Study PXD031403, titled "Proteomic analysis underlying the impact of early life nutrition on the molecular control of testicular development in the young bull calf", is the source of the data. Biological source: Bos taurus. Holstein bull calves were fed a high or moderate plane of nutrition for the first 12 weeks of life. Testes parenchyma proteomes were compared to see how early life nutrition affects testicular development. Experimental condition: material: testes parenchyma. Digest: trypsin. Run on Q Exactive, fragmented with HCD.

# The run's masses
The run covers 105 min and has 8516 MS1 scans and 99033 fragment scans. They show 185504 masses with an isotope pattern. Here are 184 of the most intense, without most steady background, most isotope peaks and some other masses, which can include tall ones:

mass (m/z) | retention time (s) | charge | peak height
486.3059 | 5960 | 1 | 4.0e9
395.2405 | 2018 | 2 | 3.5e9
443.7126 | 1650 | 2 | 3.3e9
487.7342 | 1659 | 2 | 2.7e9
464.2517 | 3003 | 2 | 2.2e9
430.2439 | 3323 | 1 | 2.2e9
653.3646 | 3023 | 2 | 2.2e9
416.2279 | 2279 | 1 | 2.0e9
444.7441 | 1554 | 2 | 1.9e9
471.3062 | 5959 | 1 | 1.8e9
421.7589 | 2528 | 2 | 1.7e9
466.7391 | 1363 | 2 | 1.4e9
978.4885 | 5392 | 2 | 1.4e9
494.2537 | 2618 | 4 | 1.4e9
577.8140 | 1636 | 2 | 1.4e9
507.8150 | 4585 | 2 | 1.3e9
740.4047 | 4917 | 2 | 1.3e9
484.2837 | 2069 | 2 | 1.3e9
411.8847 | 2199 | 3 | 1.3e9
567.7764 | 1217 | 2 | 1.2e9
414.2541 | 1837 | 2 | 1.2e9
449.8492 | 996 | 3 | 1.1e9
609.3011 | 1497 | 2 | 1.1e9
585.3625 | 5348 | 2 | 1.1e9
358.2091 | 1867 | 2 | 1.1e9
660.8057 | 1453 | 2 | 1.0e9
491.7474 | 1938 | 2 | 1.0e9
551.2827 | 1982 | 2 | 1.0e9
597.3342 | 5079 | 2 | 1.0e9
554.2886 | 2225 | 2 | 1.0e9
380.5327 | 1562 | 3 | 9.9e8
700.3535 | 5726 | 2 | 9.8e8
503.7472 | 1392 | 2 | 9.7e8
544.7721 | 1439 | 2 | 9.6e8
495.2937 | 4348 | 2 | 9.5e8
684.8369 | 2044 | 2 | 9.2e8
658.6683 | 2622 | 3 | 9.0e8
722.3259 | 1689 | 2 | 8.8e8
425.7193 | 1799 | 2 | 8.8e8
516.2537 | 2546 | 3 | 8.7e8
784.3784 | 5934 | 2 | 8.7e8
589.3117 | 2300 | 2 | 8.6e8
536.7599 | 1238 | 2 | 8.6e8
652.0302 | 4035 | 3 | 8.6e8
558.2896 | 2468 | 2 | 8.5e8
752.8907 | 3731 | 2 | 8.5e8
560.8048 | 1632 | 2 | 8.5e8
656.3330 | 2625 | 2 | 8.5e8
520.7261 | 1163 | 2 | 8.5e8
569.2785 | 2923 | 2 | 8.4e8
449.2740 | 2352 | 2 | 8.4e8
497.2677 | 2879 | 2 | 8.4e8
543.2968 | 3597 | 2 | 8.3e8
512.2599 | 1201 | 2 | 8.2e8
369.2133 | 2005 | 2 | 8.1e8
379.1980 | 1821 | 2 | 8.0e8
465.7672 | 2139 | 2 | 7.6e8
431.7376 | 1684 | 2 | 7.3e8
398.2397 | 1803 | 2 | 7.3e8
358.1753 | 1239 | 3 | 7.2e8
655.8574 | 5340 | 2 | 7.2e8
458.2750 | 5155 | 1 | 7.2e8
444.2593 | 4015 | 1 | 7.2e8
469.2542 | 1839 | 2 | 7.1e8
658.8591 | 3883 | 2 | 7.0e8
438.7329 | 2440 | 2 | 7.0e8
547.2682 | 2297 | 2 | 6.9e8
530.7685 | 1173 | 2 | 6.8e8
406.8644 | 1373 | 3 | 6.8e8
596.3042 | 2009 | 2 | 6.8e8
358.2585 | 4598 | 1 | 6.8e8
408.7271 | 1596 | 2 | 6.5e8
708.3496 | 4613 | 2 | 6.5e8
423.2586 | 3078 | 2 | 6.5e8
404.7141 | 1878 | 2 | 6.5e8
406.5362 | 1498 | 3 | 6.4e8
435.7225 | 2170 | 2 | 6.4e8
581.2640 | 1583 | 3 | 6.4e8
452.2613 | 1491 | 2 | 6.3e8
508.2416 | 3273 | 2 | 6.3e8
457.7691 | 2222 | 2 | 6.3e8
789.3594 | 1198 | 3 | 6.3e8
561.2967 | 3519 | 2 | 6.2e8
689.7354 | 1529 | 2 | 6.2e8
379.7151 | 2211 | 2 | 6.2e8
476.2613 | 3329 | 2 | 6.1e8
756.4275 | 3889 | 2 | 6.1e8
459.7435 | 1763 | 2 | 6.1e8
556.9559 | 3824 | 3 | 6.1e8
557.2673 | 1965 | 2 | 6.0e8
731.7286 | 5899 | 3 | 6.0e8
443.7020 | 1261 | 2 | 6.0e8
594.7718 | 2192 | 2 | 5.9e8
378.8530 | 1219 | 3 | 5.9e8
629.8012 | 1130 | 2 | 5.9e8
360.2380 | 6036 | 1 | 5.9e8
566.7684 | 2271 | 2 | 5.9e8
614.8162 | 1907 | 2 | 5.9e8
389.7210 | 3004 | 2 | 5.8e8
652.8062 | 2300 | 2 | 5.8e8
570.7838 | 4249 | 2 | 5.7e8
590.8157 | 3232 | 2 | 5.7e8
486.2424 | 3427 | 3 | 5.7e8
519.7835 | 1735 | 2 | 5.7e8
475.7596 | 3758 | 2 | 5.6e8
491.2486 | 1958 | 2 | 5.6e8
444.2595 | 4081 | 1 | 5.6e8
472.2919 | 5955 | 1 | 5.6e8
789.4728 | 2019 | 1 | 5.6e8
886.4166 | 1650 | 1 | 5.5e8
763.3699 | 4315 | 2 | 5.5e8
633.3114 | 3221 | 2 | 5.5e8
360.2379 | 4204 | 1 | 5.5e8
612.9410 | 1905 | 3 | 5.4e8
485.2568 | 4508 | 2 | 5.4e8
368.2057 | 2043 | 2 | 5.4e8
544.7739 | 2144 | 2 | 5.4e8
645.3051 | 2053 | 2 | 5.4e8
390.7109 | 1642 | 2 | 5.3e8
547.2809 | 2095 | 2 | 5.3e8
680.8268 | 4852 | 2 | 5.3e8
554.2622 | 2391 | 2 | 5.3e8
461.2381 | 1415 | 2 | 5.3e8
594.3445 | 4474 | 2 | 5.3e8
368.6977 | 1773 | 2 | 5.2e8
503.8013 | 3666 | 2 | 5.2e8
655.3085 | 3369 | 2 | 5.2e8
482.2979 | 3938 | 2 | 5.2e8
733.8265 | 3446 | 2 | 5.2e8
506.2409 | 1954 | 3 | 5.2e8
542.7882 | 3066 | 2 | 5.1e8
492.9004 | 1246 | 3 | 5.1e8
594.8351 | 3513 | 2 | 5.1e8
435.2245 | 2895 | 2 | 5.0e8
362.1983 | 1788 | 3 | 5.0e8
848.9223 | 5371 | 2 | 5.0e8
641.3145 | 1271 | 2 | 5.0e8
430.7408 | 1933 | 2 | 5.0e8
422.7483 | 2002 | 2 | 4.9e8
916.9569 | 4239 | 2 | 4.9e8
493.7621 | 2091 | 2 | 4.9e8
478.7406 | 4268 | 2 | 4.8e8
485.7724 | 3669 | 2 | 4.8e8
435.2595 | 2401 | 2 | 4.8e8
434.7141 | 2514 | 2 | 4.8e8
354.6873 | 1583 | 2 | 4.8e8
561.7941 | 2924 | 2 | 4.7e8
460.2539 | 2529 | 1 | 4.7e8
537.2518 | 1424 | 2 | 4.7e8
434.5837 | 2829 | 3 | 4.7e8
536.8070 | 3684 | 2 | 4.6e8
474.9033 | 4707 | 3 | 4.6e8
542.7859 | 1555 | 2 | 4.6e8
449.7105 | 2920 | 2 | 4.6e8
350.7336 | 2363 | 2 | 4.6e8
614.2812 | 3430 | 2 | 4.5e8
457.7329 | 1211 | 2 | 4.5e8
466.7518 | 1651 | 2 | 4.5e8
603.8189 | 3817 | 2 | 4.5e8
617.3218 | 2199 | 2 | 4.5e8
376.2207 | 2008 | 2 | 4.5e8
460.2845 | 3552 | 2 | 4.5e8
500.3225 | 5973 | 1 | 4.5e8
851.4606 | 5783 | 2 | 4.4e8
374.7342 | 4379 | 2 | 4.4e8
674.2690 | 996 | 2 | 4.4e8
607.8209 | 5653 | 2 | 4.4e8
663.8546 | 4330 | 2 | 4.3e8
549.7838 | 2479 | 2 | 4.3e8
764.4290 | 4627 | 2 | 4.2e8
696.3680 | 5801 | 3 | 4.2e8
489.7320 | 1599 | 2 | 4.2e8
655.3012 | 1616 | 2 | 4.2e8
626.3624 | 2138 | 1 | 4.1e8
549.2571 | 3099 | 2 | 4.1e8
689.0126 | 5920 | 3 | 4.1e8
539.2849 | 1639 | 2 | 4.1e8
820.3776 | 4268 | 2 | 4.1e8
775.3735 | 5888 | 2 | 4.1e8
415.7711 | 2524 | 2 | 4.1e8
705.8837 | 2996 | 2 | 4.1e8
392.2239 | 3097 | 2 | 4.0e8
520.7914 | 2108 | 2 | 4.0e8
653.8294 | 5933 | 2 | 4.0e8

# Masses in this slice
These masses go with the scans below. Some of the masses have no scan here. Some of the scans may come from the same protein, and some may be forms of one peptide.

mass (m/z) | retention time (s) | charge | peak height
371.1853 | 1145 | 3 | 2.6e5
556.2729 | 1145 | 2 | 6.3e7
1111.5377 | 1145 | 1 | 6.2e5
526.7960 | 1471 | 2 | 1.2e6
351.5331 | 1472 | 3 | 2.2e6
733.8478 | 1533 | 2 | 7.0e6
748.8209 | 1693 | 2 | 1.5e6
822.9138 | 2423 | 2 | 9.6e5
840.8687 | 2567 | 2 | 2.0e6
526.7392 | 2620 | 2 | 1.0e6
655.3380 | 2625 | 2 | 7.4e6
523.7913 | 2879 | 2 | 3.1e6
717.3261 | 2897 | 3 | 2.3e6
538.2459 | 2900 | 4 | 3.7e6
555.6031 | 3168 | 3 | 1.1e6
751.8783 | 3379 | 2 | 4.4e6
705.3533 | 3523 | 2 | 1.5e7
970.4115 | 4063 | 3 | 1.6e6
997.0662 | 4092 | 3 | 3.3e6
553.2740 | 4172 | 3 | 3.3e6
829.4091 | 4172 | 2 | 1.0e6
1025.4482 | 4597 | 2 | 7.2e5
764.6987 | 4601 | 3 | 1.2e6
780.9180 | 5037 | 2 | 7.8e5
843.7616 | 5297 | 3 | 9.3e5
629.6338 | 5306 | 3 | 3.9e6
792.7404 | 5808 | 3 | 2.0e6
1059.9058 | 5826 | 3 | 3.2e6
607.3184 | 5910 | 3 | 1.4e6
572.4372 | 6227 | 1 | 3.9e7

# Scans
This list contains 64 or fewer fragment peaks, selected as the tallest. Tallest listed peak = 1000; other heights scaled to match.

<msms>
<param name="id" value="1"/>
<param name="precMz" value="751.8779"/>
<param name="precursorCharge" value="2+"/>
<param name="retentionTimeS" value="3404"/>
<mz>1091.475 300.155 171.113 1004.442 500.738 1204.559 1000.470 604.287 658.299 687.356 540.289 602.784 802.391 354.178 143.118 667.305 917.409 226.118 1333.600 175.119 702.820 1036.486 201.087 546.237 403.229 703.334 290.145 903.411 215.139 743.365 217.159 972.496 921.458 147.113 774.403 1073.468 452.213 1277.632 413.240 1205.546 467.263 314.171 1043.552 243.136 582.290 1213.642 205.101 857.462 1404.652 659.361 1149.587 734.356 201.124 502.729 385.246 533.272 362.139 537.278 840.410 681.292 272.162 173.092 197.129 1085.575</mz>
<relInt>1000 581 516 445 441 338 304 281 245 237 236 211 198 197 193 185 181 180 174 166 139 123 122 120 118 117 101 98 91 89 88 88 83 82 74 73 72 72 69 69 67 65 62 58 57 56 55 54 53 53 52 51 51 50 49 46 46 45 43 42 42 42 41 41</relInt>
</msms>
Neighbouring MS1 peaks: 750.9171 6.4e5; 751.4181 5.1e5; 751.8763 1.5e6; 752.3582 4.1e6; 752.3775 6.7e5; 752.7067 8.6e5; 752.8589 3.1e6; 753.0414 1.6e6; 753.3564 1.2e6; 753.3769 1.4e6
Suggested sequence: PQQIDFAVPANM[+15.9949]R [moderate, 75%]; or PQQIDFAVP[+15.9949]ANMR [very low, 25%]
Too few site-determining ions to place the modification firmly.
Identified fragments, taking the likeliest candidate: 175.119 is y1; 226.118 is b2; 354.178 is b3; 467.263 is b4; 540.289 is y5-CH4SO; 582.290 is b5; 604.287 is y5; 743.365 is precursor-NH3++; 774.403 is y7; 857.462 is y8-CH4SO; 921.458 is y8; 972.496 is y9-CH4SO; 1036.486 is y9; 1085.575 is y10-CH4SO; 1149.587 is y10; 1213.642 is y11-CH4SO; 1277.632 is y11

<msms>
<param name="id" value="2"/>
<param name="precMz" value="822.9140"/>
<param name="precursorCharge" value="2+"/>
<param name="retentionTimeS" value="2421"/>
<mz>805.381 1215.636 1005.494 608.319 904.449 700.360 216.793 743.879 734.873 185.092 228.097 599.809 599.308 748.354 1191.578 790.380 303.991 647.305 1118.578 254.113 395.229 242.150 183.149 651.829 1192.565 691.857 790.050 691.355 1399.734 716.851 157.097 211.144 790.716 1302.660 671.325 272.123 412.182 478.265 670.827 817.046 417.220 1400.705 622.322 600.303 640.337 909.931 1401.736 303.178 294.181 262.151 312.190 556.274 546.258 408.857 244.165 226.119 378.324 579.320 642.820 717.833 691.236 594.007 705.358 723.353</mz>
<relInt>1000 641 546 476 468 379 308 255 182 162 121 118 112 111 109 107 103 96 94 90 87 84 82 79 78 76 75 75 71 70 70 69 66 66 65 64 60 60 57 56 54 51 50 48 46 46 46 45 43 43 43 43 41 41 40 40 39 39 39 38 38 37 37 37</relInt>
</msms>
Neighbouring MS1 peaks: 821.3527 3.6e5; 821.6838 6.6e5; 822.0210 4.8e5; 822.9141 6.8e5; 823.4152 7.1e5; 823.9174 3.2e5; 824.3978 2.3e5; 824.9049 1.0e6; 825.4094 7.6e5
Suggested sequence: ASSPSPLTVGTTENQR [very high, 99%]
Identified fragments: 157.097 is int VG; 183.149 is int PL-CO; 185.092 is int SP; 211.144 is int PL; 228.097 is b3-H2O; 254.113 is int SSP-H2O; 272.123 is int SSP; 294.181 is int PLT-H2O; 303.178 is y2; 312.190 is int PLT; 395.229 is int PSPL; 412.182 is b5-H2O; 417.220 is y3; 546.258 is y4; 599.308 is y11-H2O++; 599.809 is y11-NH3++; 608.319 is y11++; 622.322 is b7-H2O; 640.337 is b7; 642.820 is y12-H2O++; 647.305 is y5; 651.829 is y12++; 691.355 is y13-H2O++; 691.857 is y13-NH3++; 700.360 is y13++; 734.873 is y14-H2O++; 743.879 is y14++; 748.354 is y6; 805.381 is y7; 904.449 is y8; 1005.494 is y9; 1118.578 is y10; 1215.636 is y11; 1302.660 is y12; 1399.734 is y13

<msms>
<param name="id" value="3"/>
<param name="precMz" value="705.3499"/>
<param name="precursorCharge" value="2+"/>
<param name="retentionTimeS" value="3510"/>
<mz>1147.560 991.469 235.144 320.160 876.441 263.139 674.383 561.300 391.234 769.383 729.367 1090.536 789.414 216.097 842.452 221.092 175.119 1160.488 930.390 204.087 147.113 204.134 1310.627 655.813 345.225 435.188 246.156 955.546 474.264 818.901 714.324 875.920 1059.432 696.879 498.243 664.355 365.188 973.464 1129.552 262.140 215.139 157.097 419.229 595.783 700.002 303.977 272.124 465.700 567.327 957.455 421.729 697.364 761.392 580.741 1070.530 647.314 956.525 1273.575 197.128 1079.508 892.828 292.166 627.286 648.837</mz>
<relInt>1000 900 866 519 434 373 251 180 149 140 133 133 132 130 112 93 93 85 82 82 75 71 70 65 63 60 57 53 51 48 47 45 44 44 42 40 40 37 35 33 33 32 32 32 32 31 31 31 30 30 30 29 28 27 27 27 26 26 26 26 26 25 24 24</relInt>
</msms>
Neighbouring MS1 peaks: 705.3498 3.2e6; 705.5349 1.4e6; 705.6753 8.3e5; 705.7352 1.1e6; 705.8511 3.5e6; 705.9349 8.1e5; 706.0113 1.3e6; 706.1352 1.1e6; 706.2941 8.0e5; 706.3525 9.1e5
Suggested sequence: VYGVDSDLSEVAR [very high, 99%]
Identified fragments: 157.097 is int GV; 175.119 is y1; 221.092 is int YG; 235.144 is a2; 246.156 is y2; 263.139 is b2; 272.124 is int GVD; 292.166 is a3; 320.160 is b3; 345.225 is y3; 391.234 is a4; 419.229 is b4; 435.188 is int YGVD; 474.264 is y4; 561.300 is y5; 655.813 is y12++; 674.383 is y6; 789.414 is y7; 876.441 is y8; 973.464 is y9-H2O; 991.469 is y9; 1090.536 is y10; 1129.552 is y11-H2O; 1147.560 is y11; 1310.627 is y12
Probably co-isolated: RPEFQALLTESESEHGER, 3+, precursor 705.68. Ions: 498.243 is y4; 627.286 is y5; 729.367 is b6; 842.452 is b7; 930.390 is y8; 1059.432 is y9; 1160.488 is y10

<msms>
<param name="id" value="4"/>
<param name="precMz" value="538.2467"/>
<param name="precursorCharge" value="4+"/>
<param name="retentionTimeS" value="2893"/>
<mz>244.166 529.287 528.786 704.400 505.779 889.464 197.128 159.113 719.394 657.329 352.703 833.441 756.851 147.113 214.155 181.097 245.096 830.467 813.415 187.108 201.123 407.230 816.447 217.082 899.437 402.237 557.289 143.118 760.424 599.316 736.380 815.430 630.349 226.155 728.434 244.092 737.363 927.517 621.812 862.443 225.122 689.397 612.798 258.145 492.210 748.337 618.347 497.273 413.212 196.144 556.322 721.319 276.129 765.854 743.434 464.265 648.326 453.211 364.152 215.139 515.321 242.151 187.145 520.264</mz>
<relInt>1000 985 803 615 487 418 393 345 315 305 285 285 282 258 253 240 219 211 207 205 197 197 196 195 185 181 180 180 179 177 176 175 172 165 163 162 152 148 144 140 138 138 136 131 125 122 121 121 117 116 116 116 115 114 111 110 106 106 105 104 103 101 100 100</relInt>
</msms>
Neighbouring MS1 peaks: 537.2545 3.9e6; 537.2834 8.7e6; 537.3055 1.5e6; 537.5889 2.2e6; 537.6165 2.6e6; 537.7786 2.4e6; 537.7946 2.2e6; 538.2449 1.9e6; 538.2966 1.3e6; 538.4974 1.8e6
Suggested sequence: TDFQQGC[+57.0215]AETLYHSVHEK [very high, 99%]
Identified fragments: 147.113 is y1; 217.082 is b2; 258.145 is y2-H2O; 364.152 is b3; 413.212 is y3; 492.210 is b4; 557.289 is y9++; 599.316 is y5; 621.812 is y10++; 648.326 is y11-H2O++; 657.329 is y11++; 736.380 is y6; 756.851 is y13-H2O++; 765.854 is y13++; 899.437 is y7

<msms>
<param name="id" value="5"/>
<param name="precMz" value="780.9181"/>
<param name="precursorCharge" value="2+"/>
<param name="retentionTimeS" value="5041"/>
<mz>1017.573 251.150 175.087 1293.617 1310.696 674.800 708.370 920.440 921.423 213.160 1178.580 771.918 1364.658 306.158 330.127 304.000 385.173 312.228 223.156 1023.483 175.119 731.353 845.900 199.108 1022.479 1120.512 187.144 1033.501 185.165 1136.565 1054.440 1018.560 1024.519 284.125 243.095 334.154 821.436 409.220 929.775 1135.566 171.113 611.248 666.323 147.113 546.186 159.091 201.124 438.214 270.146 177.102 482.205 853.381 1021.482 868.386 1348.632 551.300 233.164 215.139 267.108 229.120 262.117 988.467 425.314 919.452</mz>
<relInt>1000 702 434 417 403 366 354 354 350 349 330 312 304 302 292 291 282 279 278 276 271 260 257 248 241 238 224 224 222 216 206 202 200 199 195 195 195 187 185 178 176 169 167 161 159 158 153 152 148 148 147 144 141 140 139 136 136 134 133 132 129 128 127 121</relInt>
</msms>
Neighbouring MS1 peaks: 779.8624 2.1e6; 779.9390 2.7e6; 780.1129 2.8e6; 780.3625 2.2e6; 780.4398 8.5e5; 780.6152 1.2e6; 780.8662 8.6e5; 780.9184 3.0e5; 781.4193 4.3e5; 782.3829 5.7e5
Suggested sequence: HLTVEELFGTSLSK [low, 60%]; or other [low, 40%]
Identified fragments: 147.113 is y1; 223.156 is a2; 251.150 is b2; 771.918 is precursor-H2O++; 1310.696 is y12

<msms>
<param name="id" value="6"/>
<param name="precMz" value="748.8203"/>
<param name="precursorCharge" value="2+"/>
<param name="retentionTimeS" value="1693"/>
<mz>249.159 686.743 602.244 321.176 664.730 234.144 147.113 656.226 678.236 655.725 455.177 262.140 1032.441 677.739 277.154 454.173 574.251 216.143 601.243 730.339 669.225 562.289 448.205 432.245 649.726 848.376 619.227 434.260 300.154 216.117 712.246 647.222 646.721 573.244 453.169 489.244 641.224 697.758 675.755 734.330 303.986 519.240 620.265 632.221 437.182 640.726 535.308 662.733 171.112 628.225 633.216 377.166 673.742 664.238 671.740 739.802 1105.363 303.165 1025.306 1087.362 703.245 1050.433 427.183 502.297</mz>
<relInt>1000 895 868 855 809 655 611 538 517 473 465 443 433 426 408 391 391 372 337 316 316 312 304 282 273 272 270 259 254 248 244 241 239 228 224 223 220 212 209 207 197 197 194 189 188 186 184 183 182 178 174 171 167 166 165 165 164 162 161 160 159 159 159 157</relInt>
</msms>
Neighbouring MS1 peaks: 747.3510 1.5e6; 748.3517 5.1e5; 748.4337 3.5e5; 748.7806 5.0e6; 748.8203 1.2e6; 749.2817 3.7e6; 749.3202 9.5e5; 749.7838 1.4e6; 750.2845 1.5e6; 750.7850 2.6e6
Suggested sequence: no confident match

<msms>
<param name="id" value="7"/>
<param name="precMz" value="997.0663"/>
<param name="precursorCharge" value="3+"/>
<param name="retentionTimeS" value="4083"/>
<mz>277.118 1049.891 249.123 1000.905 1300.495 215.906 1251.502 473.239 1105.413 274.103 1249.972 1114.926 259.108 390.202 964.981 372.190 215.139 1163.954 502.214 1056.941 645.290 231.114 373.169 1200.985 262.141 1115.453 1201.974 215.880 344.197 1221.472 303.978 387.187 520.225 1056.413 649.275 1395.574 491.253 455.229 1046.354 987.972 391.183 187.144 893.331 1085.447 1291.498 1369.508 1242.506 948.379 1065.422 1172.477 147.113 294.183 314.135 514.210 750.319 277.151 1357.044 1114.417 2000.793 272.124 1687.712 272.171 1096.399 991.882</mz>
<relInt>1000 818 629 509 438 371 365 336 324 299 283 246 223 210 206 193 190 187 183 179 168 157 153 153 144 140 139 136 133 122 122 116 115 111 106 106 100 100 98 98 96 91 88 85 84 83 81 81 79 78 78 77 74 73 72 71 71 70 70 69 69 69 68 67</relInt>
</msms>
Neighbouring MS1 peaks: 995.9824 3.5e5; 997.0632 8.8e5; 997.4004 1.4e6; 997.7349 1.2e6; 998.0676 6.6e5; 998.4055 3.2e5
Suggested sequence: EFITGDVEPTDAESEWHS[+79.9663]ETEEEDK [very high, 98%]
Identified fragments: 147.113 is y1; 187.144 is int IT-CO; 215.139 is int IT; 249.123 is a2; 259.108 is b2-H2O; 262.141 is y2; 272.124 is int GDV; 274.103 is int TGD; 277.118 is b2; 314.135 is int PTD; 372.190 is b3-H2O; 373.169 is y3-H2O; 387.187 is int ITGD; 390.202 is b3; 391.183 is y3; 473.239 is b4-H2O; 491.253 is b4; 502.214 is y4-H2O; 520.225 is y4; 645.290 is b6-H2O; 649.275 is y5; 750.319 is y6; 893.331 is y14++; 948.379 is y8-H3PO4; 1000.905 is y17-H3PO4++; 1046.354 is y8; 1049.891 is y17++; 1065.422 is y18-H3PO4++; 1085.447 is y9-H3PO4; 1105.413 is y18-H2O++; 1114.417 is y18++; 1163.954 is y19++; 1172.477 is y20-H3PO4++; 1200.985 is y21-H3PO4++; 1221.472 is y20++; 1249.972 is y21++; 1251.502 is y22-H3PO4++; 1291.498 is y22-H2O++; 1300.495 is y22++; 1357.044 is y23++; 1369.508 is y10; 2000.793 is y17-H3PO4

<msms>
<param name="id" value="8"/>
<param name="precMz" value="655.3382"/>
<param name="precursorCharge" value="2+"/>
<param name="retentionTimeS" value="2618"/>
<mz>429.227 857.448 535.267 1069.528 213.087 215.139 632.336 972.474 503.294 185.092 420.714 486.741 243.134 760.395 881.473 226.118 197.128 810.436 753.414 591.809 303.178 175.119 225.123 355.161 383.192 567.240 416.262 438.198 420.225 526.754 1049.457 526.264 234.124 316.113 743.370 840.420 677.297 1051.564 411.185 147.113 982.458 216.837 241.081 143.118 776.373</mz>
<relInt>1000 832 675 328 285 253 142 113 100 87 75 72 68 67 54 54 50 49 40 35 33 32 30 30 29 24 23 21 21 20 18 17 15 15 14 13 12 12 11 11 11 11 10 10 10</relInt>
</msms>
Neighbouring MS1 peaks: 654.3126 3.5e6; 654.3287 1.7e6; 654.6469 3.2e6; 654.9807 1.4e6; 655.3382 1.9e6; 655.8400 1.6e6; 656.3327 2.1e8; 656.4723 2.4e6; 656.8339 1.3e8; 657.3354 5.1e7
Suggested sequence: EEGIAGPPPDSLK [low, 40%]; or SPPQPPRPDYR [very low, 20%]; or other [low, 40%]
The evidence is split between these peptides.
Identified fragments, taking the likeliest candidate: 147.113 is y1; 241.081 is b2-H2O; 316.113 is b3; 411.185 is b4-H2O; 753.414 is y7; 810.436 is y8; 881.473 is y9

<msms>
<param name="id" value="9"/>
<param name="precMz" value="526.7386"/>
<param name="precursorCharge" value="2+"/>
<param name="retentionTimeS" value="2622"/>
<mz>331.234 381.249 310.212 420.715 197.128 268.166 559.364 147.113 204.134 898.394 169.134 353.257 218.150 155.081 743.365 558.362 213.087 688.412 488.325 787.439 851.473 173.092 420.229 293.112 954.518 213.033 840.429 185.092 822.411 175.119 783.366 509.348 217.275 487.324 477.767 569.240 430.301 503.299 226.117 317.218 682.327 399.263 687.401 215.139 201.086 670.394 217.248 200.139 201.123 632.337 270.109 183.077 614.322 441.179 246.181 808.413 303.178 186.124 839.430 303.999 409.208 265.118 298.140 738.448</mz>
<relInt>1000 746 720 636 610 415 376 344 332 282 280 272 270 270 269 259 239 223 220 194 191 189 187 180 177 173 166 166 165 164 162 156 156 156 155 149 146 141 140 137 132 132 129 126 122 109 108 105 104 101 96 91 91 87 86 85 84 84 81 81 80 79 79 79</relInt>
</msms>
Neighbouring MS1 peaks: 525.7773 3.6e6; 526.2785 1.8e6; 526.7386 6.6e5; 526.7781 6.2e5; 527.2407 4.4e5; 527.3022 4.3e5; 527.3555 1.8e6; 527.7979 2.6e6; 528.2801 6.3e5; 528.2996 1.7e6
Suggested sequence: GPDTLC[+57.0215]FDK [high, 90%]
Identified fragments: 147.113 is y1; 155.081 is b2; 270.109 is b3; 409.208 is y3; 569.240 is y4; 682.327 is y5; 783.366 is y6; 898.394 is y7
Probably co-isolated: EAYEAGLIGK, 2+, precursor 525.78. Ions: 201.086 is b2; 204.134 is y2; 317.218 is y3; 430.301 is y4; 487.324 is y5; 558.362 is y6; 687.401 is y7

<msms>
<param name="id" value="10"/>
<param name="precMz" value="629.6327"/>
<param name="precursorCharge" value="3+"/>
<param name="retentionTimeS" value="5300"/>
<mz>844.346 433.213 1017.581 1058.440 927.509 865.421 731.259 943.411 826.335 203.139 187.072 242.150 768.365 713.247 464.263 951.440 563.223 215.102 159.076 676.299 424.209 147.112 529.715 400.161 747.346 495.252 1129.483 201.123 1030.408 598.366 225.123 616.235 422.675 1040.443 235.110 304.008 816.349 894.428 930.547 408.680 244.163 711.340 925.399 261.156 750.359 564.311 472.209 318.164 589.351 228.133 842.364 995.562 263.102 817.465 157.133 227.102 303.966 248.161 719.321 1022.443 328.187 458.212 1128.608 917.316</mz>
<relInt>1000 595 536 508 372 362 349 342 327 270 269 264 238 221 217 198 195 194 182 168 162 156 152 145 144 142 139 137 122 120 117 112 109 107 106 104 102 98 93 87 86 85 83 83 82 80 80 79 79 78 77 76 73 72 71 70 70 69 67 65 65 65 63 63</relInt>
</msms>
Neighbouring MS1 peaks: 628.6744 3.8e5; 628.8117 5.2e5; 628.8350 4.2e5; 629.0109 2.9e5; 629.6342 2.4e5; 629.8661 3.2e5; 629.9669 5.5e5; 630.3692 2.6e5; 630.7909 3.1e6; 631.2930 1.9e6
Suggested sequence: DFHYIAFGAPGTYNWK [very high, 99%]
Identified fragments: 147.112 is y1; 235.110 is a2; 263.102 is b2; 400.161 is b3; 424.209 is y7-H2O++; 433.213 is y7++; 563.223 is b4; 676.299 is b5; 711.340 is y5; 747.346 is b6; 750.359 is y6-H2O; 768.365 is y6; 865.421 is y7; 951.440 is b8
Probably co-isolated: LQSLDLLLDTK, 2+, precursor 629.87. Ions: 242.150 is b2; 248.161 is y2; 589.351 is y5; 817.465 is y7; 930.547 is y8; 1017.581 is y9

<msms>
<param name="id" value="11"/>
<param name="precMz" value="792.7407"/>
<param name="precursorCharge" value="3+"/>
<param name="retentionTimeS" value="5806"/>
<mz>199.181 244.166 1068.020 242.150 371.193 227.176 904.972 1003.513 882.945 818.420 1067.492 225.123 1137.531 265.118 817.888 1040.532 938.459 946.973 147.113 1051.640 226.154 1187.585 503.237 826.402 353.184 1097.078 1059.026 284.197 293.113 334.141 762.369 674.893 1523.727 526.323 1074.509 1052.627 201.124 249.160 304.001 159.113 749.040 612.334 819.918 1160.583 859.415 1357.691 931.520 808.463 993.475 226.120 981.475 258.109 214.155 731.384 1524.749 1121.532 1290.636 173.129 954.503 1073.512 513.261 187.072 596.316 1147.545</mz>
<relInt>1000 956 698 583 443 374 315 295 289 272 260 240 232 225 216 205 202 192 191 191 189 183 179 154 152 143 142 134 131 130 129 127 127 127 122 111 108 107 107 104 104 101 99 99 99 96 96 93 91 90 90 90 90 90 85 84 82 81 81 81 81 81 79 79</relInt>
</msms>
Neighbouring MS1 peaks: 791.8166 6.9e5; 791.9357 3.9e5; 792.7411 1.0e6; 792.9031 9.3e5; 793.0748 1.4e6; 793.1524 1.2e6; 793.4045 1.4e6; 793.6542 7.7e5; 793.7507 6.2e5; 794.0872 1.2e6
Suggested sequence: LQELQIQSFENDLSELRADK [high, 90%]
Identified fragments: 147.113 is y1; 214.155 is a2; 225.123 is b2-NH3; 242.150 is b2; 353.184 is b3-H2O; 371.193 is b3; 612.334 is b5; 762.369 is y13++; 817.888 is y14-NH3++; 826.402 is y14++; 882.945 is y15++; 931.520 is y8; 938.459 is y16-NH3++; 946.973 is y16++; 1003.513 is y17++; 1059.026 is y18-H2O++; 1160.583 is y10; 1523.727 is y13

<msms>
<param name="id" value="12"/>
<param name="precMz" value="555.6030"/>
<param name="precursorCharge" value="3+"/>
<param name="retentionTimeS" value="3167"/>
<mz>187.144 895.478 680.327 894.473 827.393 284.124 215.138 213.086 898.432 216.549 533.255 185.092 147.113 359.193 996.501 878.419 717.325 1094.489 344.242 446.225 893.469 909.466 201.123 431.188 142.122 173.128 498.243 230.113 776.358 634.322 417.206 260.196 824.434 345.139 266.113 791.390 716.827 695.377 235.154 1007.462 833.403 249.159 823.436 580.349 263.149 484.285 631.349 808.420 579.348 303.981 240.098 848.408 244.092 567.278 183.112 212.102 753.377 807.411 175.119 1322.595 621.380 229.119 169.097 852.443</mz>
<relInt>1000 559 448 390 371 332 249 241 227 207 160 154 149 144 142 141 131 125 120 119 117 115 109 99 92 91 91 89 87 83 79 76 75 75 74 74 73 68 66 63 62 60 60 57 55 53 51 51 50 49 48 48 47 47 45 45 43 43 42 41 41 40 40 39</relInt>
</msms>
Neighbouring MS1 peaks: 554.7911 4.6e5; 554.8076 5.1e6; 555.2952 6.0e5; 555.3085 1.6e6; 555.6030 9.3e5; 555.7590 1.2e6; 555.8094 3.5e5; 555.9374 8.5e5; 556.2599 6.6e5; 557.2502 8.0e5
Suggested sequence: ITQDLSESC[+57.0215]FSHLK [very high, 99%]
Identified fragments: 147.113 is y1; 187.144 is a2; 215.138 is b2; 260.196 is y2; 345.139 is int TQD; 484.285 is y4; 631.349 is y5; 716.827 is y12-H2O++; 717.325 is y12-NH3++; 776.358 is y13++; 791.390 is y6; 878.419 is y7; 1007.462 is y8; 1094.489 is y9; 1322.595 is y11
Probably co-isolated: ISTQLDFASK, 2+, precursor 555.30. Ions: 201.123 is b2; 567.278 is y5; 808.420 is y7; 909.466 is y8; 996.501 is y9

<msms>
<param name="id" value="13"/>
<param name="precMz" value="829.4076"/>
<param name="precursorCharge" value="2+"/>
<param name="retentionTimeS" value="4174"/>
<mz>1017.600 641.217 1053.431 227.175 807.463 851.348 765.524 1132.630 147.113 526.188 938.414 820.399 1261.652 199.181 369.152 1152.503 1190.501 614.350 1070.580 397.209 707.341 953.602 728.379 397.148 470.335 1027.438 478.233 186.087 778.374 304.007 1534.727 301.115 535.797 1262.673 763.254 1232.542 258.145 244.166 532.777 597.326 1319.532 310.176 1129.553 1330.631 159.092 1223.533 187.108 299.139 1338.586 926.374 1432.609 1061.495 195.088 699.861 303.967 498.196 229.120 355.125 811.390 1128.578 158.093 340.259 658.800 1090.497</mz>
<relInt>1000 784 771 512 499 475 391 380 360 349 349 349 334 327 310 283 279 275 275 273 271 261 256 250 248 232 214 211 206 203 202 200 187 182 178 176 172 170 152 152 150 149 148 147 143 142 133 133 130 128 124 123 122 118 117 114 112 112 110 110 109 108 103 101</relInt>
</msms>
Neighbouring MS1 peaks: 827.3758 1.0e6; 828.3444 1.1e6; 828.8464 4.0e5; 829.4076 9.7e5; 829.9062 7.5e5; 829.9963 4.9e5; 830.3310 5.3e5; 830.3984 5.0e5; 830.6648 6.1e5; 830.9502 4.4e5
Suggested sequence: SDGHEDPLPLSLSYK [very high, 99%]
Identified fragments: 147.113 is y1; 310.176 is y2; 369.152 is a4; 397.148 is b4; 397.209 is y3; 498.196 is a5; 526.188 is b5; 597.326 is y5; 641.217 is b6; 699.861 is y12++; 728.379 is y13++; 807.463 is y7; 820.399 is precursor-H2O++; 851.348 is b8; 1017.600 is y9; 1061.495 is b10; 1132.630 is y10; 1330.631 is b13-H2O
Probably co-isolated: NADMSEDMQQDAVDC[+57.0215]ATQAMEK, 3+, precursor 830.00. Ions: 186.087 is b2; 301.115 is b3; 478.233 is y4; 707.341 is y6; 763.254 is b7; 778.374 is y7; 938.414 is y8; 1053.431 is y9; 1152.503 is y10

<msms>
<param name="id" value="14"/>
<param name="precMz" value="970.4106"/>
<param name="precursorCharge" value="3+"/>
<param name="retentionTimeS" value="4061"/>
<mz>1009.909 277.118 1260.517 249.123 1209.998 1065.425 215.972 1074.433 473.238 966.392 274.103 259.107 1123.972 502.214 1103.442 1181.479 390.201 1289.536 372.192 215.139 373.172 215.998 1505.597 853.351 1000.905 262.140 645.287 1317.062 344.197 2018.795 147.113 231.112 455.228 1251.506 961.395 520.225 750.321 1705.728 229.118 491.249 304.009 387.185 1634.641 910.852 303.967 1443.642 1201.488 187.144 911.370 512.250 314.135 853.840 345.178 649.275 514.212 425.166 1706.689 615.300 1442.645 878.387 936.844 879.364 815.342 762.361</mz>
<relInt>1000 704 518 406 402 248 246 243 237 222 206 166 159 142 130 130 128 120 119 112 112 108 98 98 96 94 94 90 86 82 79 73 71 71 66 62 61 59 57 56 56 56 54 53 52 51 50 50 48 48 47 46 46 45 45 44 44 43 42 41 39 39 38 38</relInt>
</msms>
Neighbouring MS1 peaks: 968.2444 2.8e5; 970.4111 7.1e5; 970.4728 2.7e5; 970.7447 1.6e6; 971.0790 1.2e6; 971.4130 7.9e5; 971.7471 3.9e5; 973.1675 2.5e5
Compared with scan 7, this peptide measures about 79.97 Da lighter. The peaks in common include that scan's b2, b3, b4, y1, y2, y4, y5 and y6. Moved by the same mass, divided by the ion's charge: that scan's y8 to 966.392, y10 to 1289.536, y14++ to 853.351, y17++ to 1009.909, y18++ to 1074.433.
Suggested sequence: EFITGDVEPTDAESEWHSETEEEDK [very high, 99%]
Identified fragments: 147.113 is y1; 187.144 is int IT-CO; 215.139 is int IT; 229.118 is int VE; 249.123 is a2; 259.107 is b2-H2O; 262.140 is y2; 274.103 is int TGD; 277.118 is b2; 314.135 is int PTD; 372.192 is b3-H2O; 373.172 is y3-H2O; 387.185 is int ITGD; 390.201 is b3; 473.238 is b4-H2O; 491.249 is b4; 502.214 is y4-H2O; 514.212 is int PTDAE; 520.225 is y4; 645.287 is b6-H2O; 649.275 is y5; 750.321 is y6; 762.361 is b7; 853.351 is y14++; 879.364 is y7; 910.852 is y15++; 961.395 is y16++; 966.392 is y8; 1000.905 is y17-H2O++; 1009.909 is y17++; 1065.425 is y18-H2O++; 1074.433 is y18++; 1103.442 is y9; 1123.972 is y19++; 1181.479 is y20++; 1201.488 is y21-NH3++; 1209.998 is y21++; 1251.506 is y22-H2O++; 1260.517 is y22++; 1289.536 is y10; 1317.062 is y23++; 1505.597 is y12; 1634.641 is y13; 2018.795 is y17

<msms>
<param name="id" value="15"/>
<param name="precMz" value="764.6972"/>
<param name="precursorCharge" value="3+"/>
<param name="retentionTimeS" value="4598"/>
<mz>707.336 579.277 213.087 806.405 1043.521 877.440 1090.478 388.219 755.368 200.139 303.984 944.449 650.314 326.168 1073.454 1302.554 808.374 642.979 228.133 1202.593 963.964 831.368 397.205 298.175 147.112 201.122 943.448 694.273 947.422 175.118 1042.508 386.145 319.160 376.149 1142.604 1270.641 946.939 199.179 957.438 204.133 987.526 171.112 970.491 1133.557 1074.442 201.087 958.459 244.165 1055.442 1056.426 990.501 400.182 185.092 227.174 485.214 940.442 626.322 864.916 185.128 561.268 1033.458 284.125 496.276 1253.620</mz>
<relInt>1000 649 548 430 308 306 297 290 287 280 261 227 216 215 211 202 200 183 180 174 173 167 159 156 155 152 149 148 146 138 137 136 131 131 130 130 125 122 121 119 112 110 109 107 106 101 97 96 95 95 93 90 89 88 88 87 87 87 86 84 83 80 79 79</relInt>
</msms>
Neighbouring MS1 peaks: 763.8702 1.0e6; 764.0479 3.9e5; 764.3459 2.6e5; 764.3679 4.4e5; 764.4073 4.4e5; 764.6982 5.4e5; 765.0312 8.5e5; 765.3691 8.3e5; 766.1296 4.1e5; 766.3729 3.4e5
Suggested sequence: NIGDINQDGYPDIAVGAPYDGK [very high, 99%]
Identified fragments: 147.112 is y1; 171.112 is int IG; 185.092 is int PD-CO; 185.128 is int IA; 200.139 is a2; 204.133 is y2; 213.087 is int PD; 228.133 is b2; 319.160 is y3; 326.168 is int PDI; 376.149 is int YPD; 397.205 is int PDIA; 400.182 is b4; 496.276 is int PDIAV; 561.268 is y5-H2O; 579.277 is y5; 650.314 is y6; 707.336 is y7; 755.368 is b7; 806.405 is y8; 877.440 is y9; 946.939 is y18++; 1073.454 is b10-NH3; 1090.478 is b10; 1202.593 is y12; 1302.554 is b12

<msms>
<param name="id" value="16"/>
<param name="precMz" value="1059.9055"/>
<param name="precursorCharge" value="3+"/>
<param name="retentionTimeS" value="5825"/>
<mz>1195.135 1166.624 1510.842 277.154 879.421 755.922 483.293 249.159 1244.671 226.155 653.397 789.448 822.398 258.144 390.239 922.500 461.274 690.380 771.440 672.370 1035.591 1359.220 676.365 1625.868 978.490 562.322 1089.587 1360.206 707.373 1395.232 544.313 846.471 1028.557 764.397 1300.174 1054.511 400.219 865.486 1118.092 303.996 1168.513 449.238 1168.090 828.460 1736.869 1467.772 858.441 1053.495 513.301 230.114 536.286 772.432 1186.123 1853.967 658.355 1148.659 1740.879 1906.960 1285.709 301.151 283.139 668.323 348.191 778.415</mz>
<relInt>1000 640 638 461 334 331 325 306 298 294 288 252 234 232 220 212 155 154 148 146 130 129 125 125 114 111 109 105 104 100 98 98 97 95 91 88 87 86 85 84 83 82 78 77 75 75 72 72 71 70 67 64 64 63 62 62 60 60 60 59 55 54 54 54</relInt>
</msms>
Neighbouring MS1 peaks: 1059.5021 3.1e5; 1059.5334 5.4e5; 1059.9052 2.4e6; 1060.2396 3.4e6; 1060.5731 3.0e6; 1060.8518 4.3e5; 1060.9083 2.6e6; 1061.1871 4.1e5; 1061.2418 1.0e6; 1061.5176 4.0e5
Suggested sequence: YIIATQVGPGPQVLDDPGAHLLGPDGLPKPAA [very high, 99%]
Identified fragments: 226.155 is int PK; 230.114 is int TQ; 249.159 is a2; 258.144 is y3; 277.154 is b2; 283.139 is int GPQ; 301.151 is int ATQ; 390.239 is b3; 400.219 is int ATQV; 461.274 is b4; 483.293 is y5; 544.313 is b5-H2O; 562.322 is b5; 653.397 is y7; 668.323 is int PQVLDD; 672.370 is b6-H2O; 690.380 is b6; 755.922 is y16++; 771.440 is b7-H2O; 772.432 is b7-NH3; 789.448 is b7; 828.460 is b8-H2O; 846.471 is b8; 865.486 is y9; 922.500 is y10; 1035.591 is y11; 1089.587 is y22++; 1118.092 is y23++; 1148.659 is y12; 1166.624 is y24++; 1186.123 is y25-H2O++; 1195.135 is y25++; 1244.671 is y26++; 1285.709 is y13; 1300.174 is y27-NH3++; 1359.220 is y28++; 1510.842 is y16; 1625.868 is y17; 1740.879 is y18; 1853.967 is y19

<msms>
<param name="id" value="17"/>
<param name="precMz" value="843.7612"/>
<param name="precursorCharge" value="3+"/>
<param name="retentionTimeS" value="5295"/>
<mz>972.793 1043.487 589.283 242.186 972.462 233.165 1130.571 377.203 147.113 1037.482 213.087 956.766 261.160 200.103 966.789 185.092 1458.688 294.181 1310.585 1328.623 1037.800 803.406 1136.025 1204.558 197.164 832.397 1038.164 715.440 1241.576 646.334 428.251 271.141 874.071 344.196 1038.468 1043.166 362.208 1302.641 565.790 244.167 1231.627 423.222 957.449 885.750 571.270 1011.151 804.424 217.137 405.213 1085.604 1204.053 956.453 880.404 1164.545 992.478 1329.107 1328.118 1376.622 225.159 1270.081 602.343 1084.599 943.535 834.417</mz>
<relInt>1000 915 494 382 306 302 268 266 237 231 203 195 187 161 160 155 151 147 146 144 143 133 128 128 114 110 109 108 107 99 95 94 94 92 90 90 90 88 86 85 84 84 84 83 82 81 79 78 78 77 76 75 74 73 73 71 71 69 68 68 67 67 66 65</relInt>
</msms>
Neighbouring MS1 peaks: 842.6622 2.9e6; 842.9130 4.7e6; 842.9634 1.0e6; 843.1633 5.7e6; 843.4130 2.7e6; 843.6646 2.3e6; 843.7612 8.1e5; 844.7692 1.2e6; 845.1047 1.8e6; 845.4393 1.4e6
Suggested sequence: GAAAPSFSPAAGQLATPESFIEPSPK selected as M+1 [high, 90%]
Identified fragments: 147.113 is y1; 200.103 is b3; 244.167 is y2; 271.141 is b4; 428.251 is y4; 565.790 is y10++; 1130.571 is y10; 1231.627 is y11; 1302.641 is y12

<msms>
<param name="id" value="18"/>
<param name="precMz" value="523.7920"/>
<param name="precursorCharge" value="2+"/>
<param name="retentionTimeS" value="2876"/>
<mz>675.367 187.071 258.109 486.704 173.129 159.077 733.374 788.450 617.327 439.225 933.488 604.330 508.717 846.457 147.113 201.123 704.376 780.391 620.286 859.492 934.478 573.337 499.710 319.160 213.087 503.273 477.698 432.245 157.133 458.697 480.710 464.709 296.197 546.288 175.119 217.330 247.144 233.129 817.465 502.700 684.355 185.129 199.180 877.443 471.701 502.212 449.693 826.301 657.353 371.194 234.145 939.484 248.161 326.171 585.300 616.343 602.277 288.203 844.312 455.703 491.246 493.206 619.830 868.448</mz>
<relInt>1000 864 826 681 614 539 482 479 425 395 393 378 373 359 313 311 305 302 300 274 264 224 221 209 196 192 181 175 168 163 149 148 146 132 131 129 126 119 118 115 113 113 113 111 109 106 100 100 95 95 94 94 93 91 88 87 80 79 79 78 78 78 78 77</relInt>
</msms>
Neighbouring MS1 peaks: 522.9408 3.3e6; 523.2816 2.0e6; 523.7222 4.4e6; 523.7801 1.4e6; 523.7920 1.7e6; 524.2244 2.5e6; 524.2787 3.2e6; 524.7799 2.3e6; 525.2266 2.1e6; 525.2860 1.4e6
Suggested sequence: LSLLEQESK [very high, 99%]
Identified fragments: 147.113 is y1; 173.129 is a2; 201.123 is b2; 234.145 is y2; 296.197 is b3-H2O; 491.246 is y4; 602.277 is y5-H2O; 620.286 is y5; 733.374 is y6; 846.457 is y7; 933.488 is y8
Probably co-isolated: DAALATALGDK, 2+, precursor 523.28. Ions: 187.071 is b2; 258.109 is b3; 319.160 is y3; 371.194 is b4; 432.245 is y4; 604.330 is y6; 675.367 is y7; 788.450 is y8; 859.492 is y9

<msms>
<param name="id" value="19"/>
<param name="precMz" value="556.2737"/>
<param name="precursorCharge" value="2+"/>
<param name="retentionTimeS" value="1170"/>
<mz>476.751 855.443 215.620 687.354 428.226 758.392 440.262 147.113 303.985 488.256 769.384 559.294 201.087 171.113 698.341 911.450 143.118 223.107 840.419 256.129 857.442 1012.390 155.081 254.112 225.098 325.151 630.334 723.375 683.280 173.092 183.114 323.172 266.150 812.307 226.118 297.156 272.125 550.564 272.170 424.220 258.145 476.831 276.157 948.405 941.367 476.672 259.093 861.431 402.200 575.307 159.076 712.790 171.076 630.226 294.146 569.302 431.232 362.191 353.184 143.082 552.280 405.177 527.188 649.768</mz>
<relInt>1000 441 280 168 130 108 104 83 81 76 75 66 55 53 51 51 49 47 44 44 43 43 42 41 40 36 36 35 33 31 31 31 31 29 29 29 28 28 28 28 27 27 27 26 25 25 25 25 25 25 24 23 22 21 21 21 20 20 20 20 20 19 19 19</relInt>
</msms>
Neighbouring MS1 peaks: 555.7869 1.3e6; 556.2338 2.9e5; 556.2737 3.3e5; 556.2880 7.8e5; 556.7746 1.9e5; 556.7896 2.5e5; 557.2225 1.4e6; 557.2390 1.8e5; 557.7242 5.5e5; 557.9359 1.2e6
Suggested sequence: EAAAAEEPAPR [high, 90%]
Identified fragments: 173.092 is a2; 201.087 is b2; 254.112 is b3-H2O; 272.125 is b3; 272.170 is y2; 325.151 is b4-H2O; 440.262 is y4; 552.280 is y5-NH3; 569.302 is y5; 698.341 is y6; 769.384 is y7; 840.419 is y8; 911.450 is y9

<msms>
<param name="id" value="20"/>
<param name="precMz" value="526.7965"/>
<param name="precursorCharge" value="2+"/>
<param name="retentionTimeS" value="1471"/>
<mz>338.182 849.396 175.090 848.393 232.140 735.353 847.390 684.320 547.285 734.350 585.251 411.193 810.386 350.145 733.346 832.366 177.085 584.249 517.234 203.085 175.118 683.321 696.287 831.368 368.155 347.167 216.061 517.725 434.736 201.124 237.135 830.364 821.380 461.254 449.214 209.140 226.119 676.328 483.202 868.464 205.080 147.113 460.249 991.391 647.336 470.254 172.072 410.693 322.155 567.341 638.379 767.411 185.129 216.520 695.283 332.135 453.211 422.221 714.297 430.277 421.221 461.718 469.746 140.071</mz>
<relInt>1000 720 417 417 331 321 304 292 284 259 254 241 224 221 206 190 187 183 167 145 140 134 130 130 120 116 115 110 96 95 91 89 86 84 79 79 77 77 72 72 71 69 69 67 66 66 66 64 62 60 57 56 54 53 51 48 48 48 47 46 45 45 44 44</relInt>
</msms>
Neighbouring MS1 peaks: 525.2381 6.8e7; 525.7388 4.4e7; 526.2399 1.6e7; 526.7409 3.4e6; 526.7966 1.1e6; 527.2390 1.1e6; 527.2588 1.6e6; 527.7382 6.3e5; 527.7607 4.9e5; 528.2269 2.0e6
Suggested sequence: LATEAHALAR [high, 90%]
Identified fragments: 175.118 is y1; 185.129 is b2; 430.277 is y4; 434.736 is y8++; 461.254 is y9-H2O++; 470.254 is y9++; 567.341 is y5; 638.379 is y6; 767.411 is y7; 868.464 is y8
Probably co-isolated: AMNGESLDGR, 2+, precursor 525.24. Ions: 203.085 is b2; 232.140 is y2; 347.167 is y3; 460.249 is y4; 547.285 is y5; 676.328 is y6; 733.346 is y7; 847.390 is y8

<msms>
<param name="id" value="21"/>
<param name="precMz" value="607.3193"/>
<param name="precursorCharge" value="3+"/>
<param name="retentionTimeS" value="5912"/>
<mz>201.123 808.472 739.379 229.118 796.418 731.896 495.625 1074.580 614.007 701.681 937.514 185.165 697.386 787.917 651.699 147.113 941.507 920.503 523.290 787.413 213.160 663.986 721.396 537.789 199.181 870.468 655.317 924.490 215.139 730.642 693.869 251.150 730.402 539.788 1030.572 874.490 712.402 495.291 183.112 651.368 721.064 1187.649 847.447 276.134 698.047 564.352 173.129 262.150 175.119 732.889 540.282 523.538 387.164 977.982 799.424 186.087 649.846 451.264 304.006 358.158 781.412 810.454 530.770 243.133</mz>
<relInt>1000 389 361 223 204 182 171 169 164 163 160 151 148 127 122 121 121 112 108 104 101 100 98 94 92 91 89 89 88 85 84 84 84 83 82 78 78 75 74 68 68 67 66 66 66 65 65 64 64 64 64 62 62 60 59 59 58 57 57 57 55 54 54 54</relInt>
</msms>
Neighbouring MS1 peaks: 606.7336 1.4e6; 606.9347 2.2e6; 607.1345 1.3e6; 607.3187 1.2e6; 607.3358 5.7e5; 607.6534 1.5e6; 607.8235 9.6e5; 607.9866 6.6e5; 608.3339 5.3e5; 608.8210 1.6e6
Suggested sequence: DLEFQLHEPFLLYR [very high, 99%]
Identified fragments: 175.119 is y1; 201.123 is a2; 215.139 is int LE-CO; 229.118 is b2; 243.133 is int LE; 251.150 is int LH; 276.134 is int FQ; 358.158 is b3; 451.264 is y3; 537.789 is y8++; 564.352 is y4; 649.846 is y10-NH3++; 731.896 is y11++; 732.889 is b12-H2O++; 787.413 is y12-H2O++; 787.917 is y12-H2O++ 13C; 796.418 is y12++; 808.472 is y6; 937.514 is y7; 1074.580 is y8; 1187.649 is y9

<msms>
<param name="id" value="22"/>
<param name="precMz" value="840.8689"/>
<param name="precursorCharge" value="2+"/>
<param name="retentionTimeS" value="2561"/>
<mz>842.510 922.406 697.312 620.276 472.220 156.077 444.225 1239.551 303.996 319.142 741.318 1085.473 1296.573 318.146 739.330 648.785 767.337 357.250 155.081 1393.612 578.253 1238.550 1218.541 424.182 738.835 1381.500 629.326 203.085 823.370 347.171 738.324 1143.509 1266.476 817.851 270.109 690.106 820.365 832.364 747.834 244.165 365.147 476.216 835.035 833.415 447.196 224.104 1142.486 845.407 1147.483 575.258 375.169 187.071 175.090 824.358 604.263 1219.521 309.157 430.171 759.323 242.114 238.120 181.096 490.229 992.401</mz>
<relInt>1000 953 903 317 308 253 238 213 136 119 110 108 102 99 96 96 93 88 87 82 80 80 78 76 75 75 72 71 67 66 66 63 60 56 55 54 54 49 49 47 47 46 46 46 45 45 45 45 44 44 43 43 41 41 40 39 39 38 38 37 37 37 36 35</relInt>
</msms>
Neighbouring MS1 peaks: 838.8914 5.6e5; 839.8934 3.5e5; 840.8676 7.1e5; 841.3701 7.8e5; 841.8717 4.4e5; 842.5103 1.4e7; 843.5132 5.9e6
Suggested sequence: EGTPGPGYPSYQQYH [very high, 99%]
Identified fragments: 155.081 is int PG; 156.077 is y1; 187.071 is b2; 270.109 is b3-H2O; 309.157 is int PGPG; 318.146 is int PGY; 319.142 is y2; 375.169 is int GPGY; 424.182 is b5-H2O; 430.171 is y3-NH3; 447.196 is y3; 472.220 is int PGPGY; 476.216 is int PSYQ; 575.258 is y4; 578.253 is b7-H2O; 620.276 is y10++; 648.785 is y11++; 697.312 is y12++; 738.324 is y5; 738.835 is y13-H2O++; 739.330 is y13-NH3++; 741.318 is b8-H2O; 747.834 is y13++; 759.323 is b8; 767.337 is y14-H2O++; 832.364 is precursor-NH3++; 922.406 is y7; 1085.473 is y8; 1142.486 is y9; 1239.551 is y10; 1296.573 is y11; 1393.612 is y12

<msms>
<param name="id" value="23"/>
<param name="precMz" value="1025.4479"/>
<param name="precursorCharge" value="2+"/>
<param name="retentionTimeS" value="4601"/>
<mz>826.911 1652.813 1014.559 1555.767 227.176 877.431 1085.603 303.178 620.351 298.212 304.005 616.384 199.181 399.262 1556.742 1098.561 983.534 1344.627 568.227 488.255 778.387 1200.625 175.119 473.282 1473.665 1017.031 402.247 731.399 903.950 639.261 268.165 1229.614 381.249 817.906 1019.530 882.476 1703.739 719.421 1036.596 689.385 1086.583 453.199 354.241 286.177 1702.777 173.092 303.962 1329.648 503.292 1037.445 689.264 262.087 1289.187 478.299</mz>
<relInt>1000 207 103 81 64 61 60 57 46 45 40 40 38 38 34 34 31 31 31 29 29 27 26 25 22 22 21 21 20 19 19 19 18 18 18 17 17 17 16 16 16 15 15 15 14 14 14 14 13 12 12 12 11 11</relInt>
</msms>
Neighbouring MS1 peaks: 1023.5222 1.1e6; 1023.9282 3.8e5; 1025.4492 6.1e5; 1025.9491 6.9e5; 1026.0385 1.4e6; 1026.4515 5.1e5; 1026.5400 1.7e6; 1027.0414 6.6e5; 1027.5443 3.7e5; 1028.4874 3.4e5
Suggested sequence: VTM[+15.9949]NDEDMDTYVFAVGAR [high, 90%]
Identified fragments: 175.119 is y1; 303.178 is y3; 402.247 is y4; 473.282 is y5; 620.351 is y6; 719.421 is y7; 882.476 is y8; 983.534 is y9; 1098.561 is y10; 1229.614 is y11; 1344.627 is y12; 1473.665 is y13
Probably co-isolated: ILATPPEEDAPSVDITNIR, 2+, precursor 1026.04. Ions: 227.176 is b2; 298.212 is b3; 399.262 is b4; 503.292 is y4; 1014.559 is y9; 1085.603 is y10; 1200.625 is y11; 1555.767 is y14; 1652.813 is y15

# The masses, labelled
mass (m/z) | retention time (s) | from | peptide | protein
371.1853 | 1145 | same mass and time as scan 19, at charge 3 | EAAAAEEPAPR | NAP1L4
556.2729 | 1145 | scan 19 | EAAAAEEPAPR | NAP1L4
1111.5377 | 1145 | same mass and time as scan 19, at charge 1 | EAAAAEEPAPR | NAP1L4
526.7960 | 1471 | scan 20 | LATEAHALAR | LAMC3
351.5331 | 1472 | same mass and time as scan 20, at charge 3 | LATEAHALAR | LAMC3
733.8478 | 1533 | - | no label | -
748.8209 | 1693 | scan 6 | no label | -
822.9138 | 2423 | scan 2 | ASSPSPLTVGTTENQR | DCP1A
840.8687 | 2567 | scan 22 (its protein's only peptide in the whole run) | EGTPGPGYPSYQQYH | TIMM17B (rests on one peptide)
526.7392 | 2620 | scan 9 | GPDTLC[+57.0215]FDK | COG2
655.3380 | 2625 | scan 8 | EEGIAGPPPDSLK (only a guess) | -
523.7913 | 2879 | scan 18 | LSLLEQESK | LAMC3
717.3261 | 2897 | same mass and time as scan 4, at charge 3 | TDFQQGC[+57.0215]AETLYHSVHEK | ETHE1
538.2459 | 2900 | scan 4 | TDFQQGC[+57.0215]AETLYHSVHEK | ETHE1
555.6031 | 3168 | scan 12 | ITQDLSESC[+57.0215]FSHLK | COG2
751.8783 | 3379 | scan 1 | PQQIDFAVPANM[+15.9949]R (site uncertain) | ETHE1
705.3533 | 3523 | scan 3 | VYGVDSDLSEVAR | MVD
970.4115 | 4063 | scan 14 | EFITGDVEPTDAESEWHSETEEEDK | NAP1L4
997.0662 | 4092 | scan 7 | EFITGDVEPTDAESEWHS[+79.9663]ETEEEDK | NAP1L4
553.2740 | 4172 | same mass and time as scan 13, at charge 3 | SDGHEDPLPLSLSYK | MVD
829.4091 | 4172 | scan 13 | SDGHEDPLPLSLSYK | MVD
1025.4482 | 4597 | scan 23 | VTM[+15.9949]NDEDMDTYVFAVGAR | CCDC47
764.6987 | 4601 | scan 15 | NIGDINQDGYPDIAVGAPYDGK | ITGA6
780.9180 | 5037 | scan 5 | HLTVEELFGTSLSK (uncertain) | DCP1A, if the peptide is right
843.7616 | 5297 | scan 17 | GAAAPSFSPAAGQLATPESFIEPSPK selected as M+1 | DCP1A
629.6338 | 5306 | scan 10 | DFHYIAFGAPGTYNWK | ITGA6
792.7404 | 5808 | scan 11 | LQELQIQSFENDLSELRADK | LAMC3
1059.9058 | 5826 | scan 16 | YIIATQVGPGPQVLDDPGAHLLGPDGLPKPAA | MVD
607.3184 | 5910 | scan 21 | DLEFQLHEPFLLYR | DCP1A
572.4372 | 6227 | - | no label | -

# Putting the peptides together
- Scans 1 and 4: 2 peptides of Persulfide dioxygenase ETHE1, mitochondrial (ETHE1, Q3T094). These scans cover residues 164-181 and 234-246 of its 254 residues.
- Scans 2, 17 and 21: 3 peptides of 5'-(N(7)-methylguanosine 5'-triphospho)-[mRNA] hydrolase (DCP1A, A7MAZ9). These scans cover residues 85-98, 414-439 and 518-533 of its 579 residues. Scan 5 may belong here too.
- Scans 3, 13 and 16: 3 peptides of Diphosphomevalonate decarboxylase (MVD, Q0P570). These scans cover residues 95-109, 141-153 and 369-400 of its 400 residues.
- Scans 7, 14 and 19: 2 peptides of Nucleosome assembly protein 1-like 4 (NAP1L4, Q2TA40). These scans cover residues 108-132 and 147-157 of its 386 residues.
- Scans 9 and 12: 2 peptides of Conserved oligomeric Golgi complex subunit 2 (COG2, F1MQ89). These scans cover residues 11-19 and 571-584 of its 739 residues.
- Scans 10 and 15: 2 peptides of Integrin alpha-6 (ITGA6, E1BFQ6). These scans cover residues 199-214 and 422-443 of its 1130 residues.
- Scans 11, 18 and 20: 3 peptides of Laminin subunit gamma 3 (LAMC3, F1N0T1). These scans cover residues 1157-1166 and 1537-1565 of its 1583 residues.